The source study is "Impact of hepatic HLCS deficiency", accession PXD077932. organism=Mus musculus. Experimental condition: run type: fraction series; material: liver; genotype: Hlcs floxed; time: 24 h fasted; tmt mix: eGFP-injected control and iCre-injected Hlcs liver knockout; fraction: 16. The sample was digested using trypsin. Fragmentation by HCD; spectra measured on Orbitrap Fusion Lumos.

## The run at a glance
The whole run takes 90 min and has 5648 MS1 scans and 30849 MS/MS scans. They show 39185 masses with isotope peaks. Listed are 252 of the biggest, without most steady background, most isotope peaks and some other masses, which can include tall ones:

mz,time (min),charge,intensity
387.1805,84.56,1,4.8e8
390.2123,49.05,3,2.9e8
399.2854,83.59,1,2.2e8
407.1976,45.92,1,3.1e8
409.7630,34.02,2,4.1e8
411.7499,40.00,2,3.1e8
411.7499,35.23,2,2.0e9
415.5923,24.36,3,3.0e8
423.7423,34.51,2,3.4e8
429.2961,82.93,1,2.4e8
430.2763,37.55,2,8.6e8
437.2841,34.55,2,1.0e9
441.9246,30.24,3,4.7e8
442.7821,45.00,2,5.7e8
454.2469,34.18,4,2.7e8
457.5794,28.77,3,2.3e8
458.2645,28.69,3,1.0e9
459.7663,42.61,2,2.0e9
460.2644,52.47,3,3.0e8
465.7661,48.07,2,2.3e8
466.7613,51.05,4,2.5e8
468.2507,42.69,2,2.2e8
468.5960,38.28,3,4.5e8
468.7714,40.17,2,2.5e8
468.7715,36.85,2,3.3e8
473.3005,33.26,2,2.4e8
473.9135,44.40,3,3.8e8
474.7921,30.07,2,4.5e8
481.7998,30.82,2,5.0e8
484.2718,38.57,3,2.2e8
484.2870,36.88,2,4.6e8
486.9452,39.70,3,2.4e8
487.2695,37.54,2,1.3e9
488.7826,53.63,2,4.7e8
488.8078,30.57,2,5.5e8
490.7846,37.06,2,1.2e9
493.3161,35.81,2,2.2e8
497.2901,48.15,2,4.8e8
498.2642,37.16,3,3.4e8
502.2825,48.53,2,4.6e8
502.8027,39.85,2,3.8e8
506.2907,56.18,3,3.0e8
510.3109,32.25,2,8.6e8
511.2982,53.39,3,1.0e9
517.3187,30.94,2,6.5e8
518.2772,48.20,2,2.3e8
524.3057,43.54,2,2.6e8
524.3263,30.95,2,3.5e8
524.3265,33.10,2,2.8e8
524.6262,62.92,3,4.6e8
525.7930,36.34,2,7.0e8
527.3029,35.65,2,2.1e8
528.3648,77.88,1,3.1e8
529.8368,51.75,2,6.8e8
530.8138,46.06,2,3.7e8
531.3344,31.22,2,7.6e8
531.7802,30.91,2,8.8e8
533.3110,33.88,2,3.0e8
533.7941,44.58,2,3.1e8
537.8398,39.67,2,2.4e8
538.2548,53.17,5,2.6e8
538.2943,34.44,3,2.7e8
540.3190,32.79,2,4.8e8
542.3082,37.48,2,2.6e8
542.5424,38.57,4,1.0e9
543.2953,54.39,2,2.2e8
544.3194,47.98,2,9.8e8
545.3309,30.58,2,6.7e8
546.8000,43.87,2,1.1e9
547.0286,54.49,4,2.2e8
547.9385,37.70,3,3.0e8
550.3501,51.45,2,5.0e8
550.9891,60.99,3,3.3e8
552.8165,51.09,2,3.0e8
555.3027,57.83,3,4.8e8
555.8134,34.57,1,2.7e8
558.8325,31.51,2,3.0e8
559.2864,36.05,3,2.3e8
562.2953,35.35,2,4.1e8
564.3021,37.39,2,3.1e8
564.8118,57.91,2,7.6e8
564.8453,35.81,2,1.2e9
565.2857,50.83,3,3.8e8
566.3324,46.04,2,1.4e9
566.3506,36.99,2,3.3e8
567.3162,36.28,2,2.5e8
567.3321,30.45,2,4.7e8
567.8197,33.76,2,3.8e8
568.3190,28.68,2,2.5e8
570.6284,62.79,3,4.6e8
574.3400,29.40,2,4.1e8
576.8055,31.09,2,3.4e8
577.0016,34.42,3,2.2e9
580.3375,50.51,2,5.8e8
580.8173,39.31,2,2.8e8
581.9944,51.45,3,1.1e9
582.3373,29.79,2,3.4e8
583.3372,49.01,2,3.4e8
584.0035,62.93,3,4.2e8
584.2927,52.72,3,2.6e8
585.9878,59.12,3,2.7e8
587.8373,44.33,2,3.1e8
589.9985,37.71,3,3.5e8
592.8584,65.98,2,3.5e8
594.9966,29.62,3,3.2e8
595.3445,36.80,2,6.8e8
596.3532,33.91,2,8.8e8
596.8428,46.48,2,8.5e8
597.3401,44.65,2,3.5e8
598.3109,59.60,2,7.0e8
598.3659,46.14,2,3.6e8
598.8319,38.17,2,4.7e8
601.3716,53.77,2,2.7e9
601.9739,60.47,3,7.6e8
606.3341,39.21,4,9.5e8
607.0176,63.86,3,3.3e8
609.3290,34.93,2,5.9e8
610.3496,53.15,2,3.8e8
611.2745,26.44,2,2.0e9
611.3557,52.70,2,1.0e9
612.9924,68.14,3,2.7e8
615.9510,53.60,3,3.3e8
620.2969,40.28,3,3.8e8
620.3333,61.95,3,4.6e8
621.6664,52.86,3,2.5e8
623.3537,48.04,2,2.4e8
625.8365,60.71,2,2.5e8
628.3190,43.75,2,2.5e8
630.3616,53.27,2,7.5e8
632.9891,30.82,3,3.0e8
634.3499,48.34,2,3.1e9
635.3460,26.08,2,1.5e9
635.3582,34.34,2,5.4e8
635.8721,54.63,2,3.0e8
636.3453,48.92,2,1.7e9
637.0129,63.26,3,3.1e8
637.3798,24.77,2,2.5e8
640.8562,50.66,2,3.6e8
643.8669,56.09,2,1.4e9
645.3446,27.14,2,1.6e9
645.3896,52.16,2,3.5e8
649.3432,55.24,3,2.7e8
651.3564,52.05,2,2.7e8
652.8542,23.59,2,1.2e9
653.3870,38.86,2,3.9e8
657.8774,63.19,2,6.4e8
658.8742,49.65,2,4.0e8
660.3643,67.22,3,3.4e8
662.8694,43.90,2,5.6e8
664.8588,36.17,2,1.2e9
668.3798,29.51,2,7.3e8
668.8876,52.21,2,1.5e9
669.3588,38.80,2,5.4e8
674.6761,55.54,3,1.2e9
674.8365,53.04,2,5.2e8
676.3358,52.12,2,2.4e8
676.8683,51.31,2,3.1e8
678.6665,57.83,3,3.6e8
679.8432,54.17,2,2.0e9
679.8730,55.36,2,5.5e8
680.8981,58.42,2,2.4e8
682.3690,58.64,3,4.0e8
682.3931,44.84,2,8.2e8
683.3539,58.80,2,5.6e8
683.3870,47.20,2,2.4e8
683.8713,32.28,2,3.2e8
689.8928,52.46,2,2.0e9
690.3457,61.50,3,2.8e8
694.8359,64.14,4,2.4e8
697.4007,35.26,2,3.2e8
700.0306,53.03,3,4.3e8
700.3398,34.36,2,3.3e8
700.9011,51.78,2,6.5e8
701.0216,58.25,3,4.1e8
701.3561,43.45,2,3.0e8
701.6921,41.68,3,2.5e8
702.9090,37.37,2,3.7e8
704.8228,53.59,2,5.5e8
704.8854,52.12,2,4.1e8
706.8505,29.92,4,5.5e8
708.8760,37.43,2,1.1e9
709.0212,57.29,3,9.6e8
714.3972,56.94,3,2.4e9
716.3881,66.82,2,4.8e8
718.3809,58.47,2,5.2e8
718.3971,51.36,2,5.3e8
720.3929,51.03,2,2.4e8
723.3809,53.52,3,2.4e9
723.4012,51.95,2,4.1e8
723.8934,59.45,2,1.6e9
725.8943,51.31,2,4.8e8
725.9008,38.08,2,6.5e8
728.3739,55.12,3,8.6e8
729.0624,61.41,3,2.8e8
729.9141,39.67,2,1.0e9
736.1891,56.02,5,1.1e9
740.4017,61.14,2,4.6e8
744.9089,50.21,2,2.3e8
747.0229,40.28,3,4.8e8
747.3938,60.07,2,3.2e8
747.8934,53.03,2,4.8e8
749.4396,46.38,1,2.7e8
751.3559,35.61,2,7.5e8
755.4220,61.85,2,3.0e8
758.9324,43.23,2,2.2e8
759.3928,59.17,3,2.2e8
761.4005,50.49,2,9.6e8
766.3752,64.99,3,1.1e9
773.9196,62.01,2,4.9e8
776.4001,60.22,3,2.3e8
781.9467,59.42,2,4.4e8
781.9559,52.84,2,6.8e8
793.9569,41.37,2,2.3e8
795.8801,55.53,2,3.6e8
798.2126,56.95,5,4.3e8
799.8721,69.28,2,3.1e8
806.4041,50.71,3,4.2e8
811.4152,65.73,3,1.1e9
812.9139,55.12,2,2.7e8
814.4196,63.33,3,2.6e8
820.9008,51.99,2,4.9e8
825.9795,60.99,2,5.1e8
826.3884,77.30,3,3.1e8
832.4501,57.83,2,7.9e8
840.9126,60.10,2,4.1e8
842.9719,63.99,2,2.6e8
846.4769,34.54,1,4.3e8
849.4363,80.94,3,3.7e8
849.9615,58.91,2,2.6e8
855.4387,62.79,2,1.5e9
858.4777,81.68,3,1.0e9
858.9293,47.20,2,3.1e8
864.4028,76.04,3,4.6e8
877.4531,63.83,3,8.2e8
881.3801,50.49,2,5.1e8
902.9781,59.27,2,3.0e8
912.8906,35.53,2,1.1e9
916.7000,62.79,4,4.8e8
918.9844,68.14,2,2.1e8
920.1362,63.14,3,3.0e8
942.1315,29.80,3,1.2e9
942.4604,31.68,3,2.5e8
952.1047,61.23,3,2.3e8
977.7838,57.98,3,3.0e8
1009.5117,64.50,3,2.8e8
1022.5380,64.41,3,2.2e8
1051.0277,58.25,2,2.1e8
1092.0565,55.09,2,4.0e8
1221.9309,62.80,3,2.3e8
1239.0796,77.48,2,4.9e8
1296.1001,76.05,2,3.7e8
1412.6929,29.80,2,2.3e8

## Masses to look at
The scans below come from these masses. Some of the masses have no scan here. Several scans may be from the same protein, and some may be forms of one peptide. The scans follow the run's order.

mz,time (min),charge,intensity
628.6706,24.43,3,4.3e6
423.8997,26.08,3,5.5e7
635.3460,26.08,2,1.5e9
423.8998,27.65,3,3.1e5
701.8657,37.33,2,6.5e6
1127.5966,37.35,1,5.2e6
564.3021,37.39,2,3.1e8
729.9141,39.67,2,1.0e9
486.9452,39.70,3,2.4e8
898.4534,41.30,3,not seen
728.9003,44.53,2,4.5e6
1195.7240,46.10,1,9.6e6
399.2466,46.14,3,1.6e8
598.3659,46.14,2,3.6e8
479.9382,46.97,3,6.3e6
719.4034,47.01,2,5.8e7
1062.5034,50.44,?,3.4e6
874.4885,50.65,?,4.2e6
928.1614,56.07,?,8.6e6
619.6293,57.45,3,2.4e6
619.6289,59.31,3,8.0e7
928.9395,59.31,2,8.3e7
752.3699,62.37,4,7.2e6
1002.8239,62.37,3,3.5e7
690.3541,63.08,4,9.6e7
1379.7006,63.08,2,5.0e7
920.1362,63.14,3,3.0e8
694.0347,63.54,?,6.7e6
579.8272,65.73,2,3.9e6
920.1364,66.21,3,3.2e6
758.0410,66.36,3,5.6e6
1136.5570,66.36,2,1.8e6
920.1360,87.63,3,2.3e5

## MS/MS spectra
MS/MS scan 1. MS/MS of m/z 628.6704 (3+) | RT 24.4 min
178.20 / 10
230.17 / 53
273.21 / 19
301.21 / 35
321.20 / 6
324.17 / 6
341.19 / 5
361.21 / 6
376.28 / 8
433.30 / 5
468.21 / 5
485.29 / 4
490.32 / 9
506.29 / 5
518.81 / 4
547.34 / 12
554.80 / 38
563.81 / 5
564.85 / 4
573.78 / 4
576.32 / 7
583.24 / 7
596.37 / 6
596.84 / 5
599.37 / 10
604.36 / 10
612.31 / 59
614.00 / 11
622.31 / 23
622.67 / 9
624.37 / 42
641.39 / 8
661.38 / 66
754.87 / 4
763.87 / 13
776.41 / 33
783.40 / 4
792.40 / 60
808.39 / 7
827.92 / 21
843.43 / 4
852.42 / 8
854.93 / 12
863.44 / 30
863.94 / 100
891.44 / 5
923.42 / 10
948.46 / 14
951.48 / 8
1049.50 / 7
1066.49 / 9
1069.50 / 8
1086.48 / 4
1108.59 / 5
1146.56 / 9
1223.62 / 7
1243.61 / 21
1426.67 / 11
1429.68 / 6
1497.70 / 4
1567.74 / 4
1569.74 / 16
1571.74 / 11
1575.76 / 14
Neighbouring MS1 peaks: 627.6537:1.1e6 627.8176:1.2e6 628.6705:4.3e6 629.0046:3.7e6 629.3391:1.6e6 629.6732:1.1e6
Peak assignments: 661.38 y6+, 792.40 y15++, 612.31 b10++, 230.17 tag ion, 624.37 b4-NH3+, 554.80 b9++, 301.21 b1+, 776.41 y7+, 622.31 y12++, 1243.61 y12+, 273.21 a1+, 948.46 y9+, 547.34 y4+, 604.36 y5+, 1146.56 y11+, 490.32 y3+, 622.67 prec-H2O+++, 376.28 y1+, 641.39 b4+, 1223.62 b10+, 1049.50 y10+, 583.24 int. PPTGDD, 321.20 b4++, 361.21 b5-NH3++, 433.30 y2+, 341.19 int. PSR, 1108.59 b9+, 891.44 y8+, 468.21 int. PPTGD, 485.29 b3+, 573.78 y11++, 754.87 b15++, 783.40 y15-H2O++
Leading candidate: [+229.1629]-APSRPPTGDDGGGGGK[+229.1629], 0.99

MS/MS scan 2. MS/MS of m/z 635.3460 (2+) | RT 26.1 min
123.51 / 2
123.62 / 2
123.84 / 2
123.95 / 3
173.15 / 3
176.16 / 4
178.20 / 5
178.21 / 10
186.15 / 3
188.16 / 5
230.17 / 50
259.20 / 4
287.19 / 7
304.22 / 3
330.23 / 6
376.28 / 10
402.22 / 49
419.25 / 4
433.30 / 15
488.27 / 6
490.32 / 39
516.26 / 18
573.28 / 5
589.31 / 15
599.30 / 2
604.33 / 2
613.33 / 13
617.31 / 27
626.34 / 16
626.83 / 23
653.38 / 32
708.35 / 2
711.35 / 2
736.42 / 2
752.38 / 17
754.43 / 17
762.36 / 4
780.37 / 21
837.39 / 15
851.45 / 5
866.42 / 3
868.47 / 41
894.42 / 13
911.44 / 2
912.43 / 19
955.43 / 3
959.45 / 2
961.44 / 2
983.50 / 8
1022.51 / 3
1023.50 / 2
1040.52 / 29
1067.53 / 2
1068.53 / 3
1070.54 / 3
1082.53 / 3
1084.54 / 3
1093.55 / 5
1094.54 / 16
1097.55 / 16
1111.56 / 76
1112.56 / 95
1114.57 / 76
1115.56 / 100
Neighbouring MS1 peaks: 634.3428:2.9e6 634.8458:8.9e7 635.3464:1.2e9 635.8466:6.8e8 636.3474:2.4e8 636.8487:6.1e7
Peak assignments: 230.17 tag ion, 402.22 b2+, 868.47 y6+, 490.32 y3+, 653.38 y4+, 617.31 b4+, 626.83 prec-NH3++, 780.37 b5+, 516.26 b3+, 754.43 y5+, 752.38 a5+, 626.34 prec-H2O++, 837.39 b6+, 589.31 a4+, 433.30 y2+, 894.42 b7+, 376.28 y1+, 983.50 y7+, 287.19 b1+, 488.27 a3+, 851.45 y6-NH3+, 762.36 b5-H2O+, 259.20 a1+, 866.42 a7+, 599.30 b4-H2O+, 736.42 y5-H2O+
Leading candidate: [+229.1629]-GDNTYGGK[+229.1629], 0.99

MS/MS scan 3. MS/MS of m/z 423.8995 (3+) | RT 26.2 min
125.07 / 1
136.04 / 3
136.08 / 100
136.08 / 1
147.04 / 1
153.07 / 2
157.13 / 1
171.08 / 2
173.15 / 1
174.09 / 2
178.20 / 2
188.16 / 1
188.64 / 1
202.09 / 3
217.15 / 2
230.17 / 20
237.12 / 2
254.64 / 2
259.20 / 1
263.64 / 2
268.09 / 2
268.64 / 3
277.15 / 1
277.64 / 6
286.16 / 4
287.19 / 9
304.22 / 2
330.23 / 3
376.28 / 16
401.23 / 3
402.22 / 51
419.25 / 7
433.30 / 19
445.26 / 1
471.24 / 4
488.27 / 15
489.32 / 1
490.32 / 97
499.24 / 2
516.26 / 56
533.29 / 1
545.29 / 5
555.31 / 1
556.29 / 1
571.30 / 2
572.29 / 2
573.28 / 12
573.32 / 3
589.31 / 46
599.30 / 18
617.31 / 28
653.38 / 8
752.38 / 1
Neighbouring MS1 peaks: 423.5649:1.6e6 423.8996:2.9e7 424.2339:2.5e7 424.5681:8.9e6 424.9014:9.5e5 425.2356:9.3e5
The same neutral mass as scan 2, at another charge and at about the same time. Shared peaks include scan 2's b1+, b2+, b3+, b4+, y1+, y2+, y3+ and y4+.
Peak assignments: 136.08 imm. Y, 490.32 y3+, 516.26 b3+, 402.22 b2+, 589.31 a4+, 617.31 b4+, 230.17 tag ion, 433.30 y2+, 599.30 b4-H2O+, 376.28 y1+, 488.27 a3+, 287.19 b1+, 653.38 y4+, 217.15 y2++, 499.24 b3-NH3+, 188.64 y1++, 259.20 a1+
Leading candidate: [+229.1629]-GDNTYGGK[+229.1629], 0.99

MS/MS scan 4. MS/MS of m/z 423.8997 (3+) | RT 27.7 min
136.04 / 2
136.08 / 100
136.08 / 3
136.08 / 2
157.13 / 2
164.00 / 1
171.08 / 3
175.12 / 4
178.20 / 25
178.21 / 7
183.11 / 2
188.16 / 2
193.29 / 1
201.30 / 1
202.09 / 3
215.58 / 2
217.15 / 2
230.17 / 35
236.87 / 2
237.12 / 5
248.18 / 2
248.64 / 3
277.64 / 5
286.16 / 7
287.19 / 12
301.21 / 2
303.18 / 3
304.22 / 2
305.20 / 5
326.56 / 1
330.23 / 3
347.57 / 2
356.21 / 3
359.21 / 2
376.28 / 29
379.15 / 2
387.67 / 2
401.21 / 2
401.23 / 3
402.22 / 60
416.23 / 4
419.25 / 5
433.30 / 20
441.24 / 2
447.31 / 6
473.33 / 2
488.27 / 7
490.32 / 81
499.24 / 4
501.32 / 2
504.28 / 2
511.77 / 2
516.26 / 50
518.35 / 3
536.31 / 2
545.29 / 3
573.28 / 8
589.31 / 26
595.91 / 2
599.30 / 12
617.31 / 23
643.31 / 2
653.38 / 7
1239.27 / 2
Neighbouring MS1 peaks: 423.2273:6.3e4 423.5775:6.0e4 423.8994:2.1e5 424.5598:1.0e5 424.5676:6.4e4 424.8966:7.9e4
The same neutral mass as scan 2, in a different charge state, but 2 min later. The peaks in common include that scan's b1+, b2+, b3+, b4+, y1+, y2+, y3+ and y4+.
Peak assignments: 136.08 imm. Y, 490.32 y3+, 402.22 b2+, 516.26 b3+, 230.17 tag ion, 376.28 y1+, 589.31 a4+, 617.31 b4+, 433.30 y2+, 599.30 b4-H2O+, 287.19 b1+, 653.38 y4+, 488.27 a3+, 499.24 b3-NH3+, 217.15 y2++
Leading candidate: [+229.1629]-GDNTYGGK[+229.1629], 0.99

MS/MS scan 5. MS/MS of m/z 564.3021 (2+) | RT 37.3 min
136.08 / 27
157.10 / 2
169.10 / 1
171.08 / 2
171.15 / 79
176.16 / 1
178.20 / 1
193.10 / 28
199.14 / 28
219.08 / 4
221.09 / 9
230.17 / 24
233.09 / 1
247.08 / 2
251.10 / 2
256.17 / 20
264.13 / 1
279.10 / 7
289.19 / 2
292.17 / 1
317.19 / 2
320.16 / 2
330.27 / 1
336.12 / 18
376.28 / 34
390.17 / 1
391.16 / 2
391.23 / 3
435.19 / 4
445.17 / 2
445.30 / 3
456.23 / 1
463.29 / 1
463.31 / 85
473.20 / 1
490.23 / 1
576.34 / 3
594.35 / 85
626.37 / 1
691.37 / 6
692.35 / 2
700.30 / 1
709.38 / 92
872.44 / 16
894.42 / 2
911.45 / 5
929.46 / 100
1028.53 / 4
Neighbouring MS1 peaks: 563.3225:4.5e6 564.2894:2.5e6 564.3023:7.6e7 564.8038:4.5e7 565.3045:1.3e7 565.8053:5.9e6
Peak assignments: 929.46 y6+, 709.38 y4+, 463.31 y2+, 594.35 y3+, 171.15 a2+, 376.28 y1+, 193.10 int. GY-CO, 199.14 b2+, 136.08 imm. Y, 230.17 tag ion, 256.17 b3+, 336.12 int. GYD, 872.44 y5+, 221.09 int. GY, 279.10 int. YD, 691.37 y4-H2O+, 911.45 y6-H2O+, 435.19 int. VGYD, 219.08 int. MS, 1028.53 y7+, 576.34 y3-H2O+, 445.30 y2-H2O+, 157.10 int. VG, 251.10 int. YD-CO, 247.08 int. DM, 320.16 int. VGY, 692.35 y4-NH3+, 456.23 y6-H2O++
Leading candidate: VVGYDMSK[+229.1629], 0.99

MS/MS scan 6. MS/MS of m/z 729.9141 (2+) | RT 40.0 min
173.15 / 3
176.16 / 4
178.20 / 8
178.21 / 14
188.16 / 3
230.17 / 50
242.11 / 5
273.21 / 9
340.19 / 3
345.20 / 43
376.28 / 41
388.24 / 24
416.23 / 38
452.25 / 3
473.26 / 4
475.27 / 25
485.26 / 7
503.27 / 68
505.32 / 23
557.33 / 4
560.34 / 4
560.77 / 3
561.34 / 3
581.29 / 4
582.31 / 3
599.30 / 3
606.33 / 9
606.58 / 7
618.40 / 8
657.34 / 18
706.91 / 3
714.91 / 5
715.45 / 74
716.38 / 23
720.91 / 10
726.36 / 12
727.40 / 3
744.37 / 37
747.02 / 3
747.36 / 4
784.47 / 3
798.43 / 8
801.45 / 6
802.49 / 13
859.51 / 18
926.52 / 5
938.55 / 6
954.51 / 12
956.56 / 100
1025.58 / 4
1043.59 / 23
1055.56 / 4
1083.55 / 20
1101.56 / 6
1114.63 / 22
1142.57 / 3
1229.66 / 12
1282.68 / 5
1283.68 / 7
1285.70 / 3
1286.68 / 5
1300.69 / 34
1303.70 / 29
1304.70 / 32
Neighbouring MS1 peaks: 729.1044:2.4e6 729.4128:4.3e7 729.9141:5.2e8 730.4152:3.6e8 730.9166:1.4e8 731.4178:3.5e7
Peak assignments: 956.56 y7+, 715.45 y4+, 503.27 b3+, 230.17 tag ion, 345.20 b1+, 376.28 y1+, 416.23 b2+, 744.37 b6+, 475.27 a3+, 388.24 a2+, 716.38 a6+, 505.32 y2+, 1043.59 y8+, 1114.63 y9+, 1083.55 b9+, 859.51 y6+, 657.34 b5+, 802.49 y5+, 954.51 b8+, 726.36 b6-H2O+, 720.91 prec-H2O++, 618.40 y3+, 485.26 b3-H2O+, 938.55 y7-H2O+, 926.52 a8+, 242.11 int. SPG, 1055.56 a9+, 1025.58 y8-H2O+, 581.29 int. PGSPLE, 784.47 y5-H2O+, 452.25 int. PGSPL, 582.31 b4-H2O+, 340.19 int. PLE
Leading candidate: [+229.1629]-DASPGSPLEK[+229.1629], 0.99

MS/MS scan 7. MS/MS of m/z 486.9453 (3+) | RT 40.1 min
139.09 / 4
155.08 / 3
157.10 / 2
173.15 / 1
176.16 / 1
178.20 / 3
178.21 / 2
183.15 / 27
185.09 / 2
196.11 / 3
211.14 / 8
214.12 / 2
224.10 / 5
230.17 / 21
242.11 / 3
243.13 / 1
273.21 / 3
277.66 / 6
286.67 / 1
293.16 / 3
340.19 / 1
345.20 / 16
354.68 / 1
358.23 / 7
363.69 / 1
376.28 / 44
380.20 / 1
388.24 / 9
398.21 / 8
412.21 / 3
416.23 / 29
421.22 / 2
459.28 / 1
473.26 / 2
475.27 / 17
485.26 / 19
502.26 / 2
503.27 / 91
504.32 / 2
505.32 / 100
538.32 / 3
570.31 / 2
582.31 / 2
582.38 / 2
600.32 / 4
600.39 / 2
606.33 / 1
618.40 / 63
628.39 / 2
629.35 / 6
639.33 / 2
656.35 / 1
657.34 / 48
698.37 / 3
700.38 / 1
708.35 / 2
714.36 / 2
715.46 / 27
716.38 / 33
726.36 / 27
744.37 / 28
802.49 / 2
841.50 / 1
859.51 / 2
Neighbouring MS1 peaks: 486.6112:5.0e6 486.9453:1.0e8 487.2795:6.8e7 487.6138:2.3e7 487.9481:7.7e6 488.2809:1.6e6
The same neutral mass as scan 6, in a different charge state and at about the same time. Shared peaks include that scan's b5+, b6+, y1+, y2+, y3+, y4+, y5+ and y6+.
Peak assignments: 505.32 y2+, 503.27 b3+, 618.40 y3+, 657.34 b5+, 376.28 y1+, 716.38 a6+, 416.23 b2+, 744.37 b6+, 726.36 b6-H2O+, 183.15 int. PL-CO, 715.46 y4+, 230.17 tag ion, 485.26 b3-H2O+, 475.27 a3+, 345.20 b1+, 388.24 a2+, 211.14 int. PL, 358.23 y4++, 629.35 a5+, 224.10 int. SPG-H2O, 600.32 b4+, 242.11 int. SPG, 155.08 int. PG, 600.39 y3-H2O+, 582.31 b4-H2O+, 639.33 b5-H2O+, 859.51 y6+, 157.10 int. SP-CO, 185.09 int. SP, 802.49 y5+, 340.19 int. PLE, 841.50 y6-H2O+, 243.13 int. LE
Leading candidate: [+229.1629]-DASPGSPLEK[+229.1629], 0.99

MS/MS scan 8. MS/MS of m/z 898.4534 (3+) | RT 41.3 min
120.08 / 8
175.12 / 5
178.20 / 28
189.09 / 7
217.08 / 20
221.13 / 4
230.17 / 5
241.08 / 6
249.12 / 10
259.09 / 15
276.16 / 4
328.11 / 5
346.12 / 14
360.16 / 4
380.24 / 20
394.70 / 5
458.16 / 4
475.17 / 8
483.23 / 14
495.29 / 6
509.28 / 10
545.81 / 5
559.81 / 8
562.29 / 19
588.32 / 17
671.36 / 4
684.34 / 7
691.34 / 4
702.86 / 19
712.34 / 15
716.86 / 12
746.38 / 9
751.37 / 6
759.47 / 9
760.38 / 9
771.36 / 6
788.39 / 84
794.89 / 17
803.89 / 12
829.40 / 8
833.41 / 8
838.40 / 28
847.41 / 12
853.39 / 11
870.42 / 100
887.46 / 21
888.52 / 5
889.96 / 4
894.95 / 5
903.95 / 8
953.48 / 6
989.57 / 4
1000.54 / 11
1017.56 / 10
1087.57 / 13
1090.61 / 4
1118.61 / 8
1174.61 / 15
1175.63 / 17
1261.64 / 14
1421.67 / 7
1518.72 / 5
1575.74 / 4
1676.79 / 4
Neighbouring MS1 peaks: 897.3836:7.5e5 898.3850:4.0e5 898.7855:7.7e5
Peak assignments: 788.39 y8+, 838.40 b12-H2O++, 887.46 y9+, 380.24 b3++, 562.29 y6+, 1175.63 b7+, 794.89 b11-H2O++, 588.32 b7++, 1174.61 y12+, 259.09 int. EE, 1261.64 y13+, 1087.57 y11+, 716.86 b9++, 847.41 b12++, 803.89 b11++, 1000.54 y10+, 509.28 b5++, 1017.56 b5+, 759.47 b3+, 760.38 b10++, 475.17 int. DEET, 1118.61 b6+, 559.81 b6++, 903.95 b13++, 1421.67 y14+, 953.48 b14++, 771.36 y8-NH3+, 241.08 int. EE-H2O, 751.37 b10-H2O++, 394.70 y8++, 230.17 tag ion, 1518.72 y15+, 894.95 b13-H2O++, 175.12 y1+, 888.52 b4+, 1090.61 a6+, 989.57 a5+, 691.34 y7+, 1575.74 y16+, 1676.79 y17+
Leading candidate: [+229.1629]-K[+229.1629]GDEETGPC[+57.0215]SSSLVPEGTGATR, 0.99

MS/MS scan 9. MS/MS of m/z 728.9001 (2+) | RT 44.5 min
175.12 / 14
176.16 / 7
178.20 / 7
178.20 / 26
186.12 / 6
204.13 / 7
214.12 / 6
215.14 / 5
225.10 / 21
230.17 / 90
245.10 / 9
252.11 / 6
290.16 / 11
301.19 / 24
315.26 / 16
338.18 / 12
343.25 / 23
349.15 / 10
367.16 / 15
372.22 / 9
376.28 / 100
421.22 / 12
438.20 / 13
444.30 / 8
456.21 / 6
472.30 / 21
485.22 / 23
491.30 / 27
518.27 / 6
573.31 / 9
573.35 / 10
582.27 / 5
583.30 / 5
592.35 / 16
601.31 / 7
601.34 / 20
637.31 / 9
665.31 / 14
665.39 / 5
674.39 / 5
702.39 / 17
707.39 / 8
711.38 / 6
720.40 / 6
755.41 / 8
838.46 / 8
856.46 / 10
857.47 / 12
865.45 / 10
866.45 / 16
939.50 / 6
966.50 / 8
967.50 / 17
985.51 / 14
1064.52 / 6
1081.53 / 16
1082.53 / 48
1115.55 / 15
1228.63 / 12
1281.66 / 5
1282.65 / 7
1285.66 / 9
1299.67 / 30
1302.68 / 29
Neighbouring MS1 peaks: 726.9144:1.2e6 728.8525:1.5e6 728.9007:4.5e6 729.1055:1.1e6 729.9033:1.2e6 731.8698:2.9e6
Peak assignments: 376.28 y1+, 230.17 tag ion, 491.30 y2+, 343.25 b1+, 472.30 b2+, 601.34 b3+, 702.39 b4+, 967.50 y6-H2O+, 1081.53 b7+, 315.26 a1+, 592.35 y3+, 985.51 y6+, 865.45 b5+, 856.46 y5+, 573.35 a3+, 966.50 b6+, 755.41 y4+, 838.46 y5-H2O+, 444.30 a2+, 674.39 a4+
Leading candidate: [+229.1629]-LEETYTN[+0.9840]K[+229.1629], 0.99

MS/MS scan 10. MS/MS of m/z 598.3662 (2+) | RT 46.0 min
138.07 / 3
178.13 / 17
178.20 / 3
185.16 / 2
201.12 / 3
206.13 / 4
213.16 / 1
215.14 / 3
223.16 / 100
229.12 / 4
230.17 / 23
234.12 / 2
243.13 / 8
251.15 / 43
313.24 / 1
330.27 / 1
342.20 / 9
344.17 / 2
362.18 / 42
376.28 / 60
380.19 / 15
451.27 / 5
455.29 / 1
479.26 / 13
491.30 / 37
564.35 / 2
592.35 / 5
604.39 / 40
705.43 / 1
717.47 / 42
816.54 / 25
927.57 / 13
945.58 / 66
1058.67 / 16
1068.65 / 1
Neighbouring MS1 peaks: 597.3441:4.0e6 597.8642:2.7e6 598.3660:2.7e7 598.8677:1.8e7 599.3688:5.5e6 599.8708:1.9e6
Peak assignments: 223.16 a2+, 945.58 y6+, 376.28 y1+, 251.15 b2+, 362.18 b3-H2O+, 717.47 y4+, 604.39 y3+, 491.30 y2+, 816.54 y5+, 230.17 tag ion, 1058.67 y7+, 380.19 b3+, 479.26 b4+, 927.57 y6-H2O+, 342.20 int. IEV, 243.13 int. IE, 592.35 b5+, 451.27 a4+, 229.12 int. EV, 201.12 int. EV-CO, 215.14 int. IE-CO, 564.35 a5+, 185.16 int. VL-CO, 455.29 int. IEVL, 213.16 int. VL, 705.43 b6+
Leading candidate: HIEVLIDK[+229.1629], 0.99

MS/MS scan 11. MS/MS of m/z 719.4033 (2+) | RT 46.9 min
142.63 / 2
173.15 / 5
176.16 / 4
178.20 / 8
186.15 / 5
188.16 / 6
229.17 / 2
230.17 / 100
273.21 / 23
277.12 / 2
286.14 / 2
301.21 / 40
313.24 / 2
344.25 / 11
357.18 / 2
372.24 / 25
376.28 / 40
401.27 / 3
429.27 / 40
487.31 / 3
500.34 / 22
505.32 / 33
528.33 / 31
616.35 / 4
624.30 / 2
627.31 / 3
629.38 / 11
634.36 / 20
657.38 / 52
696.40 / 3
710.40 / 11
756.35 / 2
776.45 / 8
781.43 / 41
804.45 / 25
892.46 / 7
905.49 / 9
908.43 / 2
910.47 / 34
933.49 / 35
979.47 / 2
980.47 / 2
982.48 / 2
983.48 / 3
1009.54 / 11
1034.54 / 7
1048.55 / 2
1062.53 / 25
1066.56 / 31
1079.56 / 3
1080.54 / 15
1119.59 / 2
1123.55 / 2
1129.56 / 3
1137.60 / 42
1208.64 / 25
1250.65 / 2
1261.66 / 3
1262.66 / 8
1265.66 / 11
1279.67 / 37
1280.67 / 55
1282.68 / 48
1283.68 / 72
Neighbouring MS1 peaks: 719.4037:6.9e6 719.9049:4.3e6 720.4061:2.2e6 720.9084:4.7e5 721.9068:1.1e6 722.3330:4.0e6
Peak assignments: 230.17 tag ion, 657.38 b5+, 1137.60 y8+, 781.43 y4+, 301.21 b1+, 429.27 b3+, 376.28 y1+, 933.49 b7+, 910.47 y5+, 505.32 y2+, 1066.56 y7+, 528.33 b4+, 804.45 b6+, 1062.53 b8+, 372.24 b2+, 273.21 a1+, 500.34 a4+, 634.36 y3+, 1009.54 y6+, 710.40 prec-H2O++, 629.38 a5+, 344.25 a2+, 905.49 a7+, 776.45 a6+, 1034.54 a8+, 892.46 y5-H2O+, 616.35 y3-H2O+, 401.27 a3+, 487.31 y2-H2O+, 1119.59 y8-H2O+, 277.12 int. EF, 357.18 int. AGVE, 1048.55 y7-H2O+, 286.14 int. GVE
Leading candidate: [+229.1629]-AAGVEFEEK[+229.1629], 0.99

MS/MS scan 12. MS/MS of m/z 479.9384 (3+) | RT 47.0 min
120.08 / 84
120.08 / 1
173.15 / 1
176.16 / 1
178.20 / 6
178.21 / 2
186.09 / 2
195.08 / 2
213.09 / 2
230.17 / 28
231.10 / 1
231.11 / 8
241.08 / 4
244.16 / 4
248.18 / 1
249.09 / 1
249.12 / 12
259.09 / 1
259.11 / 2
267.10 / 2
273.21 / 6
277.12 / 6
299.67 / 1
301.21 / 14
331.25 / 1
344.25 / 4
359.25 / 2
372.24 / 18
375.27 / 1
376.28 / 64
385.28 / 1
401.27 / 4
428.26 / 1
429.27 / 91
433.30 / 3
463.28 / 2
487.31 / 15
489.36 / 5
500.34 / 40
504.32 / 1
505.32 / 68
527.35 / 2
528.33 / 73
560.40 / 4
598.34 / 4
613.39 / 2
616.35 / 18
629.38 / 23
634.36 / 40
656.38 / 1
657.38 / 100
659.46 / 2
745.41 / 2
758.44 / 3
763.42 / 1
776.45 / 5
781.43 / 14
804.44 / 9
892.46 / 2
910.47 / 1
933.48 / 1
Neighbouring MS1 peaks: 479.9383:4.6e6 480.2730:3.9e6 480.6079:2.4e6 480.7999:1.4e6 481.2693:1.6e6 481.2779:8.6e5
Same neutral mass as scan 11, in a different charge state and at about the same time. The peaks in common include that scan's b5+, b6+, b7+, y1+, y2+, y3+, y4+ and y5+.
Peak assignments: 657.38 b5+, 429.27 b3+, 120.08 imm. F, 528.33 b4+, 505.32 y2+, 376.28 y1+, 634.36 y3+, 500.34 a4+, 230.17 tag ion, 629.38 a5+, 616.35 y3-H2O+, 372.24 b2+, 487.31 y2-H2O+, 781.43 y4+, 301.21 b1+, 249.12 int. EF-CO, 804.44 b6+, 273.21 a1+, 277.12 int. EF, 776.45 a6+, 401.27 a3+, 244.16 y2-H2O++, 344.25 a2+, 241.08 int. EE-H2O, 892.46 y5-H2O+, 359.25 y1-NH3+, 259.11 int. EF-H2O, 933.48 b7+, 231.10 int. EE-CO, 763.42 y4-H2O+, 910.47 y5+, 259.09 int. EE
Leading candidate: [+229.1629]-AAGVEFEEK[+229.1629], 0.99

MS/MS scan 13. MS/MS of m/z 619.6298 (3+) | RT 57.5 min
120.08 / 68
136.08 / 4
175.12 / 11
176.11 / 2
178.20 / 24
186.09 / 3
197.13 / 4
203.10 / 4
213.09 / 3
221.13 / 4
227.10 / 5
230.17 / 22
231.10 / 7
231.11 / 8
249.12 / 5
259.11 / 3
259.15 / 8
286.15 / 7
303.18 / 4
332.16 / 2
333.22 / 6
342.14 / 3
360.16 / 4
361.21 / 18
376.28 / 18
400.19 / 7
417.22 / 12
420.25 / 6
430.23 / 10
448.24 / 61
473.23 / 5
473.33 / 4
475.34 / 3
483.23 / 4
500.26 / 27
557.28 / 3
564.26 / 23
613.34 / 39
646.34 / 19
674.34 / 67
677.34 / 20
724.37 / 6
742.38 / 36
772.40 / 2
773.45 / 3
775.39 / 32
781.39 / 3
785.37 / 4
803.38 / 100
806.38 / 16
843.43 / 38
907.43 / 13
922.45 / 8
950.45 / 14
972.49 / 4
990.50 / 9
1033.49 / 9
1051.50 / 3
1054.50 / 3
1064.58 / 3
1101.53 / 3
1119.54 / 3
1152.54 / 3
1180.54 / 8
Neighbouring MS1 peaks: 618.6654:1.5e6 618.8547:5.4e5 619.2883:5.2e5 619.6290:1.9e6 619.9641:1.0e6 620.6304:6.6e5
Peak assignments: 803.38 b5+, 120.08 imm. F, 674.34 b4+, 448.24 b2+, 613.34 y5-CH4SO+, 843.43 y7-CH4SO+, 742.38 y6-CH4SO+, 775.39 a5+, 500.26 y4-CH4SO+, 564.26 y4+, 230.17 tag ion, 677.34 y5+, 646.34 a4+, 361.21 b1+, 806.38 y6+, 950.45 b6+, 907.43 y7+, 417.22 y3+, 175.12 y1+, 430.23 b2-H2O+, 990.50 y8-CH4SO+, 1033.49 b7-H2O+, 922.45 a6+, 231.11 int. FT-H2O, 1180.54 b8+, 400.19 y3-NH3+, 231.10 int. TE, 286.15 y2-NH3+, 420.25 a2+, 333.22 a1+, 249.12 int. FT, 227.10 int. PE, 203.10 int. TE-CO, 785.37 b5-H2O+, 303.18 y2+, 221.13 int. FT-CO, 1119.54 y9-CH4SO+, 213.09 int. TE-H2O, 1051.50 b7+, 1152.54 a8+, 1054.50 y8+
Leading candidate: [+229.1629]-MSPEEFTEIM[+15.9949]NQR, 0.99

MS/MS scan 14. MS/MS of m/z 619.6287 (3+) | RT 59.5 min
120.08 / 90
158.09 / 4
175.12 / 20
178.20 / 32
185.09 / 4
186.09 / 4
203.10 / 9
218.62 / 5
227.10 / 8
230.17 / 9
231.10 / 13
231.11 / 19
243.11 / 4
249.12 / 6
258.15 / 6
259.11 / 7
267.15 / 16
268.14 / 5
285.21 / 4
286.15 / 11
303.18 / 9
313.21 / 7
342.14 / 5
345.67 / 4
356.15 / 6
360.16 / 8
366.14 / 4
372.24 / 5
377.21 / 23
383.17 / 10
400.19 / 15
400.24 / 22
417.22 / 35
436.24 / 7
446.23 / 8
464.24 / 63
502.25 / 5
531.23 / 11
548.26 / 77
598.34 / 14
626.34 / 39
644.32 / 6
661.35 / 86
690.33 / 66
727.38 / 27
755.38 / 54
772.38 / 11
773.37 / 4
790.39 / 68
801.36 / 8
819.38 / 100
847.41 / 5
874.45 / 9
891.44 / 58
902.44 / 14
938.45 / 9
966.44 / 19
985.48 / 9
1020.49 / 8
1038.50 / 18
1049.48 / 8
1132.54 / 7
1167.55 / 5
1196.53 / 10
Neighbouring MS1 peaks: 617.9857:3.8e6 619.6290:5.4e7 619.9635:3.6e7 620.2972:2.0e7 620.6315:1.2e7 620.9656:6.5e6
The same precursor as scan 13, but 2 min later. A modification may sit on another residue here, which would move the fragments between the two sites. Recurring here: scan 13's y1+, y2+ and y3+.
Peak assignments: 819.38 b5+, 120.08 imm. F, 661.35 y5+, 548.26 y4+, 790.39 y6+, 690.33 b4+, 464.24 b2+, 891.44 y7+, 755.38 b5-CH4SO+, 626.34 b4-CH4SO+, 417.22 y3+, 377.21 b1+, 400.24 b2-CH4SO+, 175.12 y1+, 966.44 b6+, 231.11 int. FT-H2O, 1038.50 y8+, 400.19 y3-NH3+, 902.44 b6-CH4SO+, 231.10 int. TE, 772.38 y6-H2O+, 531.23 y4-NH3+, 286.15 y2-NH3+, 1196.53 b8+, 230.17 tag ion, 938.45 a6+, 203.10 int. TE-CO, 303.18 y2+, 801.36 b5-H2O+, 1020.49 y8-H2O+, 1049.48 b7-H2O+, 227.10 int. PE, 1132.54 b8-CH4SO+, 436.24 a2+, 644.32 y5-NH3+, 356.15 int. PEE, 249.12 int. FT, 1167.55 y9+, 773.37 y6-NH3+, 185.09 int. SP, 243.11 int. NQ, 158.09 y1-NH3+
Leading candidate: [+229.1629]-M[+15.9949]SPEEFTEIMNQR, 0.99

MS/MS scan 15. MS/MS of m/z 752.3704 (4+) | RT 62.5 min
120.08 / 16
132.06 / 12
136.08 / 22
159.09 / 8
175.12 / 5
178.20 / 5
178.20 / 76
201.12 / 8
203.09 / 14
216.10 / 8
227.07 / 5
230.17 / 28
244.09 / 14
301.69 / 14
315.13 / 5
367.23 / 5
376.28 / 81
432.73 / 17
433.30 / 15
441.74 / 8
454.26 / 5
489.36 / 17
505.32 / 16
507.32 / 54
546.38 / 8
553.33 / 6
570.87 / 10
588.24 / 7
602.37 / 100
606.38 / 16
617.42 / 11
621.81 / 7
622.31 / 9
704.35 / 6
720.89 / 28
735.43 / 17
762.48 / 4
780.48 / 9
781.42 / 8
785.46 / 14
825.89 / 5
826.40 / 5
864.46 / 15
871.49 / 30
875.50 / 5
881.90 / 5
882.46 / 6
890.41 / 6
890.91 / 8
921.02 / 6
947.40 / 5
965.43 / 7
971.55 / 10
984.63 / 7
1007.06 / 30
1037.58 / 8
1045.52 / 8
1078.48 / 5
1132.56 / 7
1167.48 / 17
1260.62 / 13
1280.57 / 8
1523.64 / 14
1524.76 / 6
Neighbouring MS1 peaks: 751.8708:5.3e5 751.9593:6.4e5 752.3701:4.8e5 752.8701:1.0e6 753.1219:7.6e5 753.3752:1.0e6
Peak assignments: 376.28 y1+, 507.32 y2+, 230.17 tag ion, 136.08 imm. Y, 735.43 y4+, 120.08 imm. F, 606.38 y3+, 864.46 y5+, 1260.62 b9+, 622.31 b9-H2O++ iso1, 890.91 b13++ iso1, 1045.52 b7+, 441.74 b6++, 781.42 b5+, 1132.56 b8+, 621.81 b9-H2O++, 882.46 b6+, 553.33 b3+, 704.35 b10++, 890.41 b13++, 826.40 b12++ iso1, 367.23 b1+, 881.90 b13-NH3++, 825.89 b12++, 454.26 b2+
Leading candidate: [+229.1629]-HSVNNTYSQFQDEYSLEEVMK[+229.1629], 0.99

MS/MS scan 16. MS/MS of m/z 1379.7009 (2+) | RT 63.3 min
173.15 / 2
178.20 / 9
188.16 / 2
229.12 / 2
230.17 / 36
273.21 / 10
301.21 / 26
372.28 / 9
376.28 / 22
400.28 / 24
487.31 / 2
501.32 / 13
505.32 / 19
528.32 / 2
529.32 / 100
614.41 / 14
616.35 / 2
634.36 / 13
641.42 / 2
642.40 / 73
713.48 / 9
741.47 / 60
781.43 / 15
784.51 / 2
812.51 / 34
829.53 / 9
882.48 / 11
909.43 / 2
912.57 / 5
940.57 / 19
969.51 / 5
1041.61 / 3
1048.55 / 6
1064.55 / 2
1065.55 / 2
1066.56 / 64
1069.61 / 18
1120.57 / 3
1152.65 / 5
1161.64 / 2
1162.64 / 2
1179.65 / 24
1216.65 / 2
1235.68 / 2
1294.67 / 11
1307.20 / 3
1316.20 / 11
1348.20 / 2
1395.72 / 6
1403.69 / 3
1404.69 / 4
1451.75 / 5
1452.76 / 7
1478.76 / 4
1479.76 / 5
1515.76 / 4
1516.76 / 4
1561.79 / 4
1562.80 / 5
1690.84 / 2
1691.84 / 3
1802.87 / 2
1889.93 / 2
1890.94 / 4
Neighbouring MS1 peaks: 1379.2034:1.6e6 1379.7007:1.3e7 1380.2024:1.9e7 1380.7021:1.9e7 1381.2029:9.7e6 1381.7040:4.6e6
Peak assignments: 529.32 b3+, 642.40 b4+, 1066.56 y7+, 741.47 b5+, 230.17 tag ion, 812.51 b6+, 301.21 b1+, 400.28 b2+, 1179.65 y8+, 376.28 y1+, 940.57 b7+, 505.32 y2+, 1069.61 b8+, 781.43 y4+, 614.41 a4+, 634.36 y3+, 501.32 a3+, 1294.67 y9+, 882.48 y5+, 273.21 a1+, 713.48 a5+, 372.28 a2+, 1048.55 y7-H2O+, 1395.72 y10+, 1152.65 b9-CH4SO+, 912.57 a7+, 969.51 y6+, 1479.76 y11-CH4SO+ iso1, 1478.76 y11-CH4SO+, 1516.76 b12-CH4SO+ iso1, 1515.76 b12-CH4SO+, 1041.61 a8+, 616.35 y3-H2O+, 1162.64 y8-H2O+ iso1, 1161.64 y8-H2O+, 1216.65 b9+, 487.31 y2-H2O+, 784.51 a6+, 229.12 int. VE
Leading candidate: [+229.1629]-AVEIVAQEM[+15.9949]M[+15.9949]TDLPSTFEEK[+229.1629], 0.99

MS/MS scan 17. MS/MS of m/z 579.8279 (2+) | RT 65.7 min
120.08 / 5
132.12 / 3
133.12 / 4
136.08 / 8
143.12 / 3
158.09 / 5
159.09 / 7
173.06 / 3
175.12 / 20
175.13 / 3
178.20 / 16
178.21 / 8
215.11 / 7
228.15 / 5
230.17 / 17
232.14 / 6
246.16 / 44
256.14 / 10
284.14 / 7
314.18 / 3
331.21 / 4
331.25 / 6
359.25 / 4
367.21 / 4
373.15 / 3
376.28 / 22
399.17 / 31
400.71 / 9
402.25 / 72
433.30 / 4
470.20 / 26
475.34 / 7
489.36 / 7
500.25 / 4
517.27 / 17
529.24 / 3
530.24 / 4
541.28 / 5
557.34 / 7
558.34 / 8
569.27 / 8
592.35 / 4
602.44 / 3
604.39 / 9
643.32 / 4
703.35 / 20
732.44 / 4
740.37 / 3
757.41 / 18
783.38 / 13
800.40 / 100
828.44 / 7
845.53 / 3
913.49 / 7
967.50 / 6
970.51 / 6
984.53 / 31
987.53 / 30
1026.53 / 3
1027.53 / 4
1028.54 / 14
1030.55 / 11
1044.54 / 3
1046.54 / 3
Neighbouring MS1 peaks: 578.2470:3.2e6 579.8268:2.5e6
Peak assignments: nothing assigned
Leading candidate: unidentified

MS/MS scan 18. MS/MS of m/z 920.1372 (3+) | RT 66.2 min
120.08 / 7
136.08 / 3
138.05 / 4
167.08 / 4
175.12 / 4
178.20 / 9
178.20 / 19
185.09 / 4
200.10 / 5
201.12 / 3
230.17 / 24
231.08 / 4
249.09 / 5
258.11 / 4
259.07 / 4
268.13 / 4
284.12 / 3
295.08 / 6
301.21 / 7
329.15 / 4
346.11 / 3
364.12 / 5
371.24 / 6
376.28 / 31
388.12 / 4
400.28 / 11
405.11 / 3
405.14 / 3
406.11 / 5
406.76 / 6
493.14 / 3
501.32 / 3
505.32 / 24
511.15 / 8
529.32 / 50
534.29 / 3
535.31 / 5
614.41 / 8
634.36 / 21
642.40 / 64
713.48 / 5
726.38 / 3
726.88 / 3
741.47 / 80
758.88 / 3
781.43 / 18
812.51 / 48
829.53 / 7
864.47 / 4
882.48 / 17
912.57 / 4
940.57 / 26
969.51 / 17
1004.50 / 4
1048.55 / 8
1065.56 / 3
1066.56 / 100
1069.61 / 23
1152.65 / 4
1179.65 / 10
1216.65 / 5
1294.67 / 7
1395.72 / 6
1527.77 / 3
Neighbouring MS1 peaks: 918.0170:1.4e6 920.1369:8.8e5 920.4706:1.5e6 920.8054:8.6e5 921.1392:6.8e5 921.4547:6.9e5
The same neutral mass as scan 16, in a different charge state, but 3 min later. The peaks in common include scan 16's y3+, y4+, y5+, y6+, y7+, y8+, y9+ and y10+.
Peak assignments: 1066.56 y7+, 741.47 b5+, 642.40 b4+, 529.32 b3+, 812.51 b6+, 376.28 y1+, 940.57 b7+, 505.32 y2+, 230.17 tag ion, 1069.61 b8+, 634.36 y3+, 781.43 y4+, 882.48 y5+, 969.51 y6+, 400.28 b2+, 1179.65 y8+, 1048.55 y7-H2O+, 511.15 int. M[+15.9949]M[+15.9949]TD, 614.41 a4+, 120.08 imm. F, 301.21 b1+, 1294.67 y9+, 295.08 int. M[+15.9949]M[+15.9949], 1395.72 y10+, 713.48 a5+, 200.10 int. AQ, 249.09 int. M[+15.9949]T, 1216.65 b9+, 364.12 int. M[+15.9949]TD, 185.09 int. PS, 231.08 int. M[+15.9949]T-H2O, 329.15 int. AQE, 912.57 a7+, 167.08 int. PS-H2O, 258.11 int. QE, 864.47 y5-H2O+, 1152.65 b9-CH4SO+, 501.32 a3+, 405.14 int. QEM[+15.9949], 346.11 int. M[+15.9949]TD-H2O
Leading candidate: [+229.1629]-AVEIVAQEM[+15.9949]M[+15.9949]TDLPSTFEEK[+229.1629], 0.99

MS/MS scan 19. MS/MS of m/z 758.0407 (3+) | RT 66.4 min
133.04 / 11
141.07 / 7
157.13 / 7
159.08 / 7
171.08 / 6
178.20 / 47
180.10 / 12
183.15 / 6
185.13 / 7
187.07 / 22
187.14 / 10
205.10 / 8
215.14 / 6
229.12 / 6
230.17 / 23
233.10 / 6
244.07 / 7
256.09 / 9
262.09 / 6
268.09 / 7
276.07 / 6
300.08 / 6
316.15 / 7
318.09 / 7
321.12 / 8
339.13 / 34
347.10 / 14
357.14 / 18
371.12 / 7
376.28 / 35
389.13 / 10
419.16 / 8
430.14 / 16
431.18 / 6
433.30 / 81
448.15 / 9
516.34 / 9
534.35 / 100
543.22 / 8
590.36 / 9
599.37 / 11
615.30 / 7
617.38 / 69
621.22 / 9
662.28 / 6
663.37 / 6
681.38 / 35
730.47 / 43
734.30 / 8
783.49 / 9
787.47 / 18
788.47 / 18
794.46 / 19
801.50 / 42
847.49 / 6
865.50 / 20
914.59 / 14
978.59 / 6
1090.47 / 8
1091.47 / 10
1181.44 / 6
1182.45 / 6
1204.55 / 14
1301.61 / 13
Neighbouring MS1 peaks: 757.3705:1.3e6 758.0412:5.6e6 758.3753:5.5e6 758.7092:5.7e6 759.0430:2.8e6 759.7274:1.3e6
Peak assignments: 534.35 y3+, 433.30 y2+, 617.38 y4-CH4SO+, 730.47 y5-CH4SO+, 801.50 y6-CH4SO+, 681.38 y4+, 376.28 y1+, 230.17 tag ion, 187.07 b2+, 865.50 y6+, 794.46 y5+, 430.14 b4-H2O+, 914.59 y7-CH4SO+, 347.10 b3+, 133.04 imm. C(cam), 389.13 int. ADSD, 516.34 y3-H2O+, 448.15 b4+, 543.22 b5-H2O+, 419.16 int. TMAD, 316.15 int. SDL, 159.08 a2+, 318.09 int. DSD, 978.59 y7+, 1182.45 b11+ iso1, 663.37 y4-H2O+, 847.49 y6-H2O+, 662.28 b6+, 1181.44 b11+, 431.18 int. DSDL, 300.08 int. DSD-H2O
Leading candidate: ADC[+57.0215]TITMADSDLLALM[+15.9949]TGK[+229.1629], 0.99

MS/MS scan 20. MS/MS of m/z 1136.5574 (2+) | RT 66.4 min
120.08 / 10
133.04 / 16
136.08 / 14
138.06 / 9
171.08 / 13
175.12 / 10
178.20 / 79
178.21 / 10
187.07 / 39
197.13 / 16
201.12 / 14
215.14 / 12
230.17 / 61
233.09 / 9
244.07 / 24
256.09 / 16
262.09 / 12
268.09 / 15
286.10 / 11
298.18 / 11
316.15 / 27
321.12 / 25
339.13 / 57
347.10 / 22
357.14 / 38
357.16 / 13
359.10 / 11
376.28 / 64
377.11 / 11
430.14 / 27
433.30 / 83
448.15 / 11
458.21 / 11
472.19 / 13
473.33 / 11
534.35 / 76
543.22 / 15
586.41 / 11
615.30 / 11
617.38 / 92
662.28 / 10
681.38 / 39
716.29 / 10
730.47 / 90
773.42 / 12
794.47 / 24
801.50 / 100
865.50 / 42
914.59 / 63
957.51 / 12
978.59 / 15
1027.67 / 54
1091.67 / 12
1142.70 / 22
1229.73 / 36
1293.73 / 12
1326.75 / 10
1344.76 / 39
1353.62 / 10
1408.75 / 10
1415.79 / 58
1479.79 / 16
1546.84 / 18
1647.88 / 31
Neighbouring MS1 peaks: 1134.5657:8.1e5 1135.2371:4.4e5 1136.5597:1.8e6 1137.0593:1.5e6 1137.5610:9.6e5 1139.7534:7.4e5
Same neutral mass as scan 19, at another charge and at about the same time. Shared peaks include scan 19's b6+, y1+, y2+, y3+, y4+, y5+, y6+ and y7+.
Peak assignments: 801.50 y6-CH4SO+, 617.38 y4-CH4SO+, 730.47 y5-CH4SO+, 433.30 y2+, 534.35 y3+, 376.28 y1+, 914.59 y7-CH4SO+, 230.17 tag ion, 1415.79 y12-CH4SO+, 1027.67 y8-CH4SO+, 865.50 y6+, 187.07 b2+, 1344.76 y11-CH4SO+, 681.38 y4+, 1229.73 y10-CH4SO+, 1647.88 y14-CH4SO+, 316.15 int. SDL, 430.14 b4-H2O+, 794.47 y5+, 347.10 b3+, 1142.70 y9-CH4SO+, 1546.84 y13-CH4SO+, 1479.79 y12+, 133.04 imm. C(cam), 978.59 y7+, 543.22 b5-H2O+, 1091.67 y8+, 1293.73 y10+, 377.11 int. DC[+57.0215]T, 448.15 b4+, 359.10 int. DC[+57.0215]T-H2O, 1408.75 y11+, 662.28 b6+
Leading candidate: ADC[+57.0215]TITMADSDLLALM[+15.9949]TGK[+229.1629], 0.99

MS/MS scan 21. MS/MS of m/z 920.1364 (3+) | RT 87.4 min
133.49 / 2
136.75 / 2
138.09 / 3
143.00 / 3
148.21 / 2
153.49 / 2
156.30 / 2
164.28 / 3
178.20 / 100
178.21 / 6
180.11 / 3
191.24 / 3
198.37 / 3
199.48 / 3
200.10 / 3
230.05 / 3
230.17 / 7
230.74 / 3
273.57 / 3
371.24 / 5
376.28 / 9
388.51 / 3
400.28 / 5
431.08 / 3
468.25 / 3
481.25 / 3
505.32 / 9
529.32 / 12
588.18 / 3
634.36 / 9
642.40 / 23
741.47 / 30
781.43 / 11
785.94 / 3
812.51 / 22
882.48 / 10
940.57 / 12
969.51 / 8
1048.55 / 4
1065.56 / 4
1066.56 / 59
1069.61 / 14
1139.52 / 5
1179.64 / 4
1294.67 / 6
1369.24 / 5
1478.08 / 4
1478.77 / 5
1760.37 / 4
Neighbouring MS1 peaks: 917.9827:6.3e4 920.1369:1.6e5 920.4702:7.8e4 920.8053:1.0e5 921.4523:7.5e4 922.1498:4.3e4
The same neutral mass as scan 16, at another charge, but 24 min later. The peaks in common include that scan's y2+, y3+, y4+, y5+, y6+, y7+, y8+ and y9+.
Peak assignments: 1066.56 y7+, 741.47 b5+, 642.40 b4+, 812.51 b6+, 1069.61 b8+, 529.32 b3+, 940.57 b7+, 781.43 y4+, 882.48 y5+, 505.32 y2+, 634.36 y3+, 376.28 y1+, 969.51 y6+, 230.17 tag ion, 1294.67 y9+, 400.28 b2+, 1478.77 y11-CH4SO+, 1048.55 y7-H2O+, 1179.64 y8+, 200.10 int. AQ
Leading candidate: [+229.1629]-AVEIVAQEM[+15.9949]M[+15.9949]TDLPSTFEEK[+229.1629], 0.99

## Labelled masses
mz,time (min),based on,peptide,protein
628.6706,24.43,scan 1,[+229.1629]-APSRPPTGDDGGGGGK[+229.1629],Lrba
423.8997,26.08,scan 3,[+229.1629]-GDNTYGGK[+229.1629],Scp2
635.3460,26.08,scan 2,[+229.1629]-GDNTYGGK[+229.1629],Scp2
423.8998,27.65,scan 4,[+229.1629]-GDNTYGGK[+229.1629],Scp2
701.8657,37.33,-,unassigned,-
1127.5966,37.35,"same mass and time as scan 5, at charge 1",VVGYDMSK[+229.1629],Scp2
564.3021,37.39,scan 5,VVGYDMSK[+229.1629],Scp2
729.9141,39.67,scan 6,[+229.1629]-DASPGSPLEK[+229.1629],Hmgcs2
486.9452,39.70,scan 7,[+229.1629]-DASPGSPLEK[+229.1629],Hmgcs2
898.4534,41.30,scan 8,[+229.1629]-K[+229.1629]GDEETGPC[+57.0215]SSSLVPEGTGATR,Lrba
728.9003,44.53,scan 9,[+229.1629]-LEETYTN[+0.9840]K[+229.1629],Hmgcs2
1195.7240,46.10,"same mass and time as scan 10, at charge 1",HIEVLIDK[+229.1629],Scp2
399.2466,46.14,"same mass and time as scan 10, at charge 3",HIEVLIDK[+229.1629],Scp2
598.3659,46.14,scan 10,HIEVLIDK[+229.1629],Scp2
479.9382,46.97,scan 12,[+229.1629]-AAGVEFEEK[+229.1629],Gsta3 (or a close relative)
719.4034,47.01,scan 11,[+229.1629]-AAGVEFEEK[+229.1629],Gsta3 (or a close relative)
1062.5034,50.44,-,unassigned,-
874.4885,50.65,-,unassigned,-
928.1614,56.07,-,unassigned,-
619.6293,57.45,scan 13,[+229.1629]-MSPEEFTEIM[+15.9949]NQR,Hmgcs2
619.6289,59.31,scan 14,[+229.1629]-M[+15.9949]SPEEFTEIMNQR,Hmgcs2
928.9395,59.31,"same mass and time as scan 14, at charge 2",[+229.1629]-M[+15.9949]SPEEFTEIMNQR,Hmgcs2
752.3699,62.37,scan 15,[+229.1629]-HSVNNTYSQFQDEYSLEEVMK[+229.1629],Scp2
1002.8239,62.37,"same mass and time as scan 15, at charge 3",[+229.1629]-HSVNNTYSQFQDEYSLEEVMK[+229.1629],Scp2
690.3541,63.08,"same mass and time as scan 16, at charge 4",[+229.1629]-AVEIVAQEM[+15.9949]M[+15.9949]TDLPSTFEEK[+229.1629],Scp2
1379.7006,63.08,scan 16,[+229.1629]-AVEIVAQEM[+15.9949]M[+15.9949]TDLPSTFEEK[+229.1629],Scp2
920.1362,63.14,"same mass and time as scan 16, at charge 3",[+229.1629]-AVEIVAQEM[+15.9949]M[+15.9949]TDLPSTFEEK[+229.1629],Scp2
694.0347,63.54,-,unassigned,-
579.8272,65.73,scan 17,unassigned,-
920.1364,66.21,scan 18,[+229.1629]-AVEIVAQEM[+15.9949]M[+15.9949]TDLPSTFEEK[+229.1629],Scp2
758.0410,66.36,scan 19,ADC[+57.0215]TITMADSDLLALM[+15.9949]TGK[+229.1629],Scp2
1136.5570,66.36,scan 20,ADC[+57.0215]TITMADSDLLALM[+15.9949]TGK[+229.1629],Scp2
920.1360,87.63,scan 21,[+229.1629]-AVEIVAQEM[+15.9949]M[+15.9949]TDLPSTFEEK[+229.1629],Scp2

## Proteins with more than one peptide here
- Scans 1 and 8: 2 peptides of Lipopolysaccharide-responsive and beige-like anchor protein (Lrba, Q9ESE1). These scans cover residues 8-23 and 942-963 of its 2856 residues.
- Scans 2, 3, 4, 5, 10, 15, 16, 18, 19, 20 and 21: 6 peptides of Sterol carrier protein 2 (Scp2, P32020). These scans cover residues 143-150, 191-211, 251-270, 275-282, 334-341 and 493-511 of its 547 residues.
- Scans 6, 7, 9, 13 and 14: 3 peptides of Hydroxymethylglutaryl-CoA synthase, mitochondrial (Hmgcs2, P54869). These scans cover residues 343-350, 428-437 and 455-467 of its 508 residues.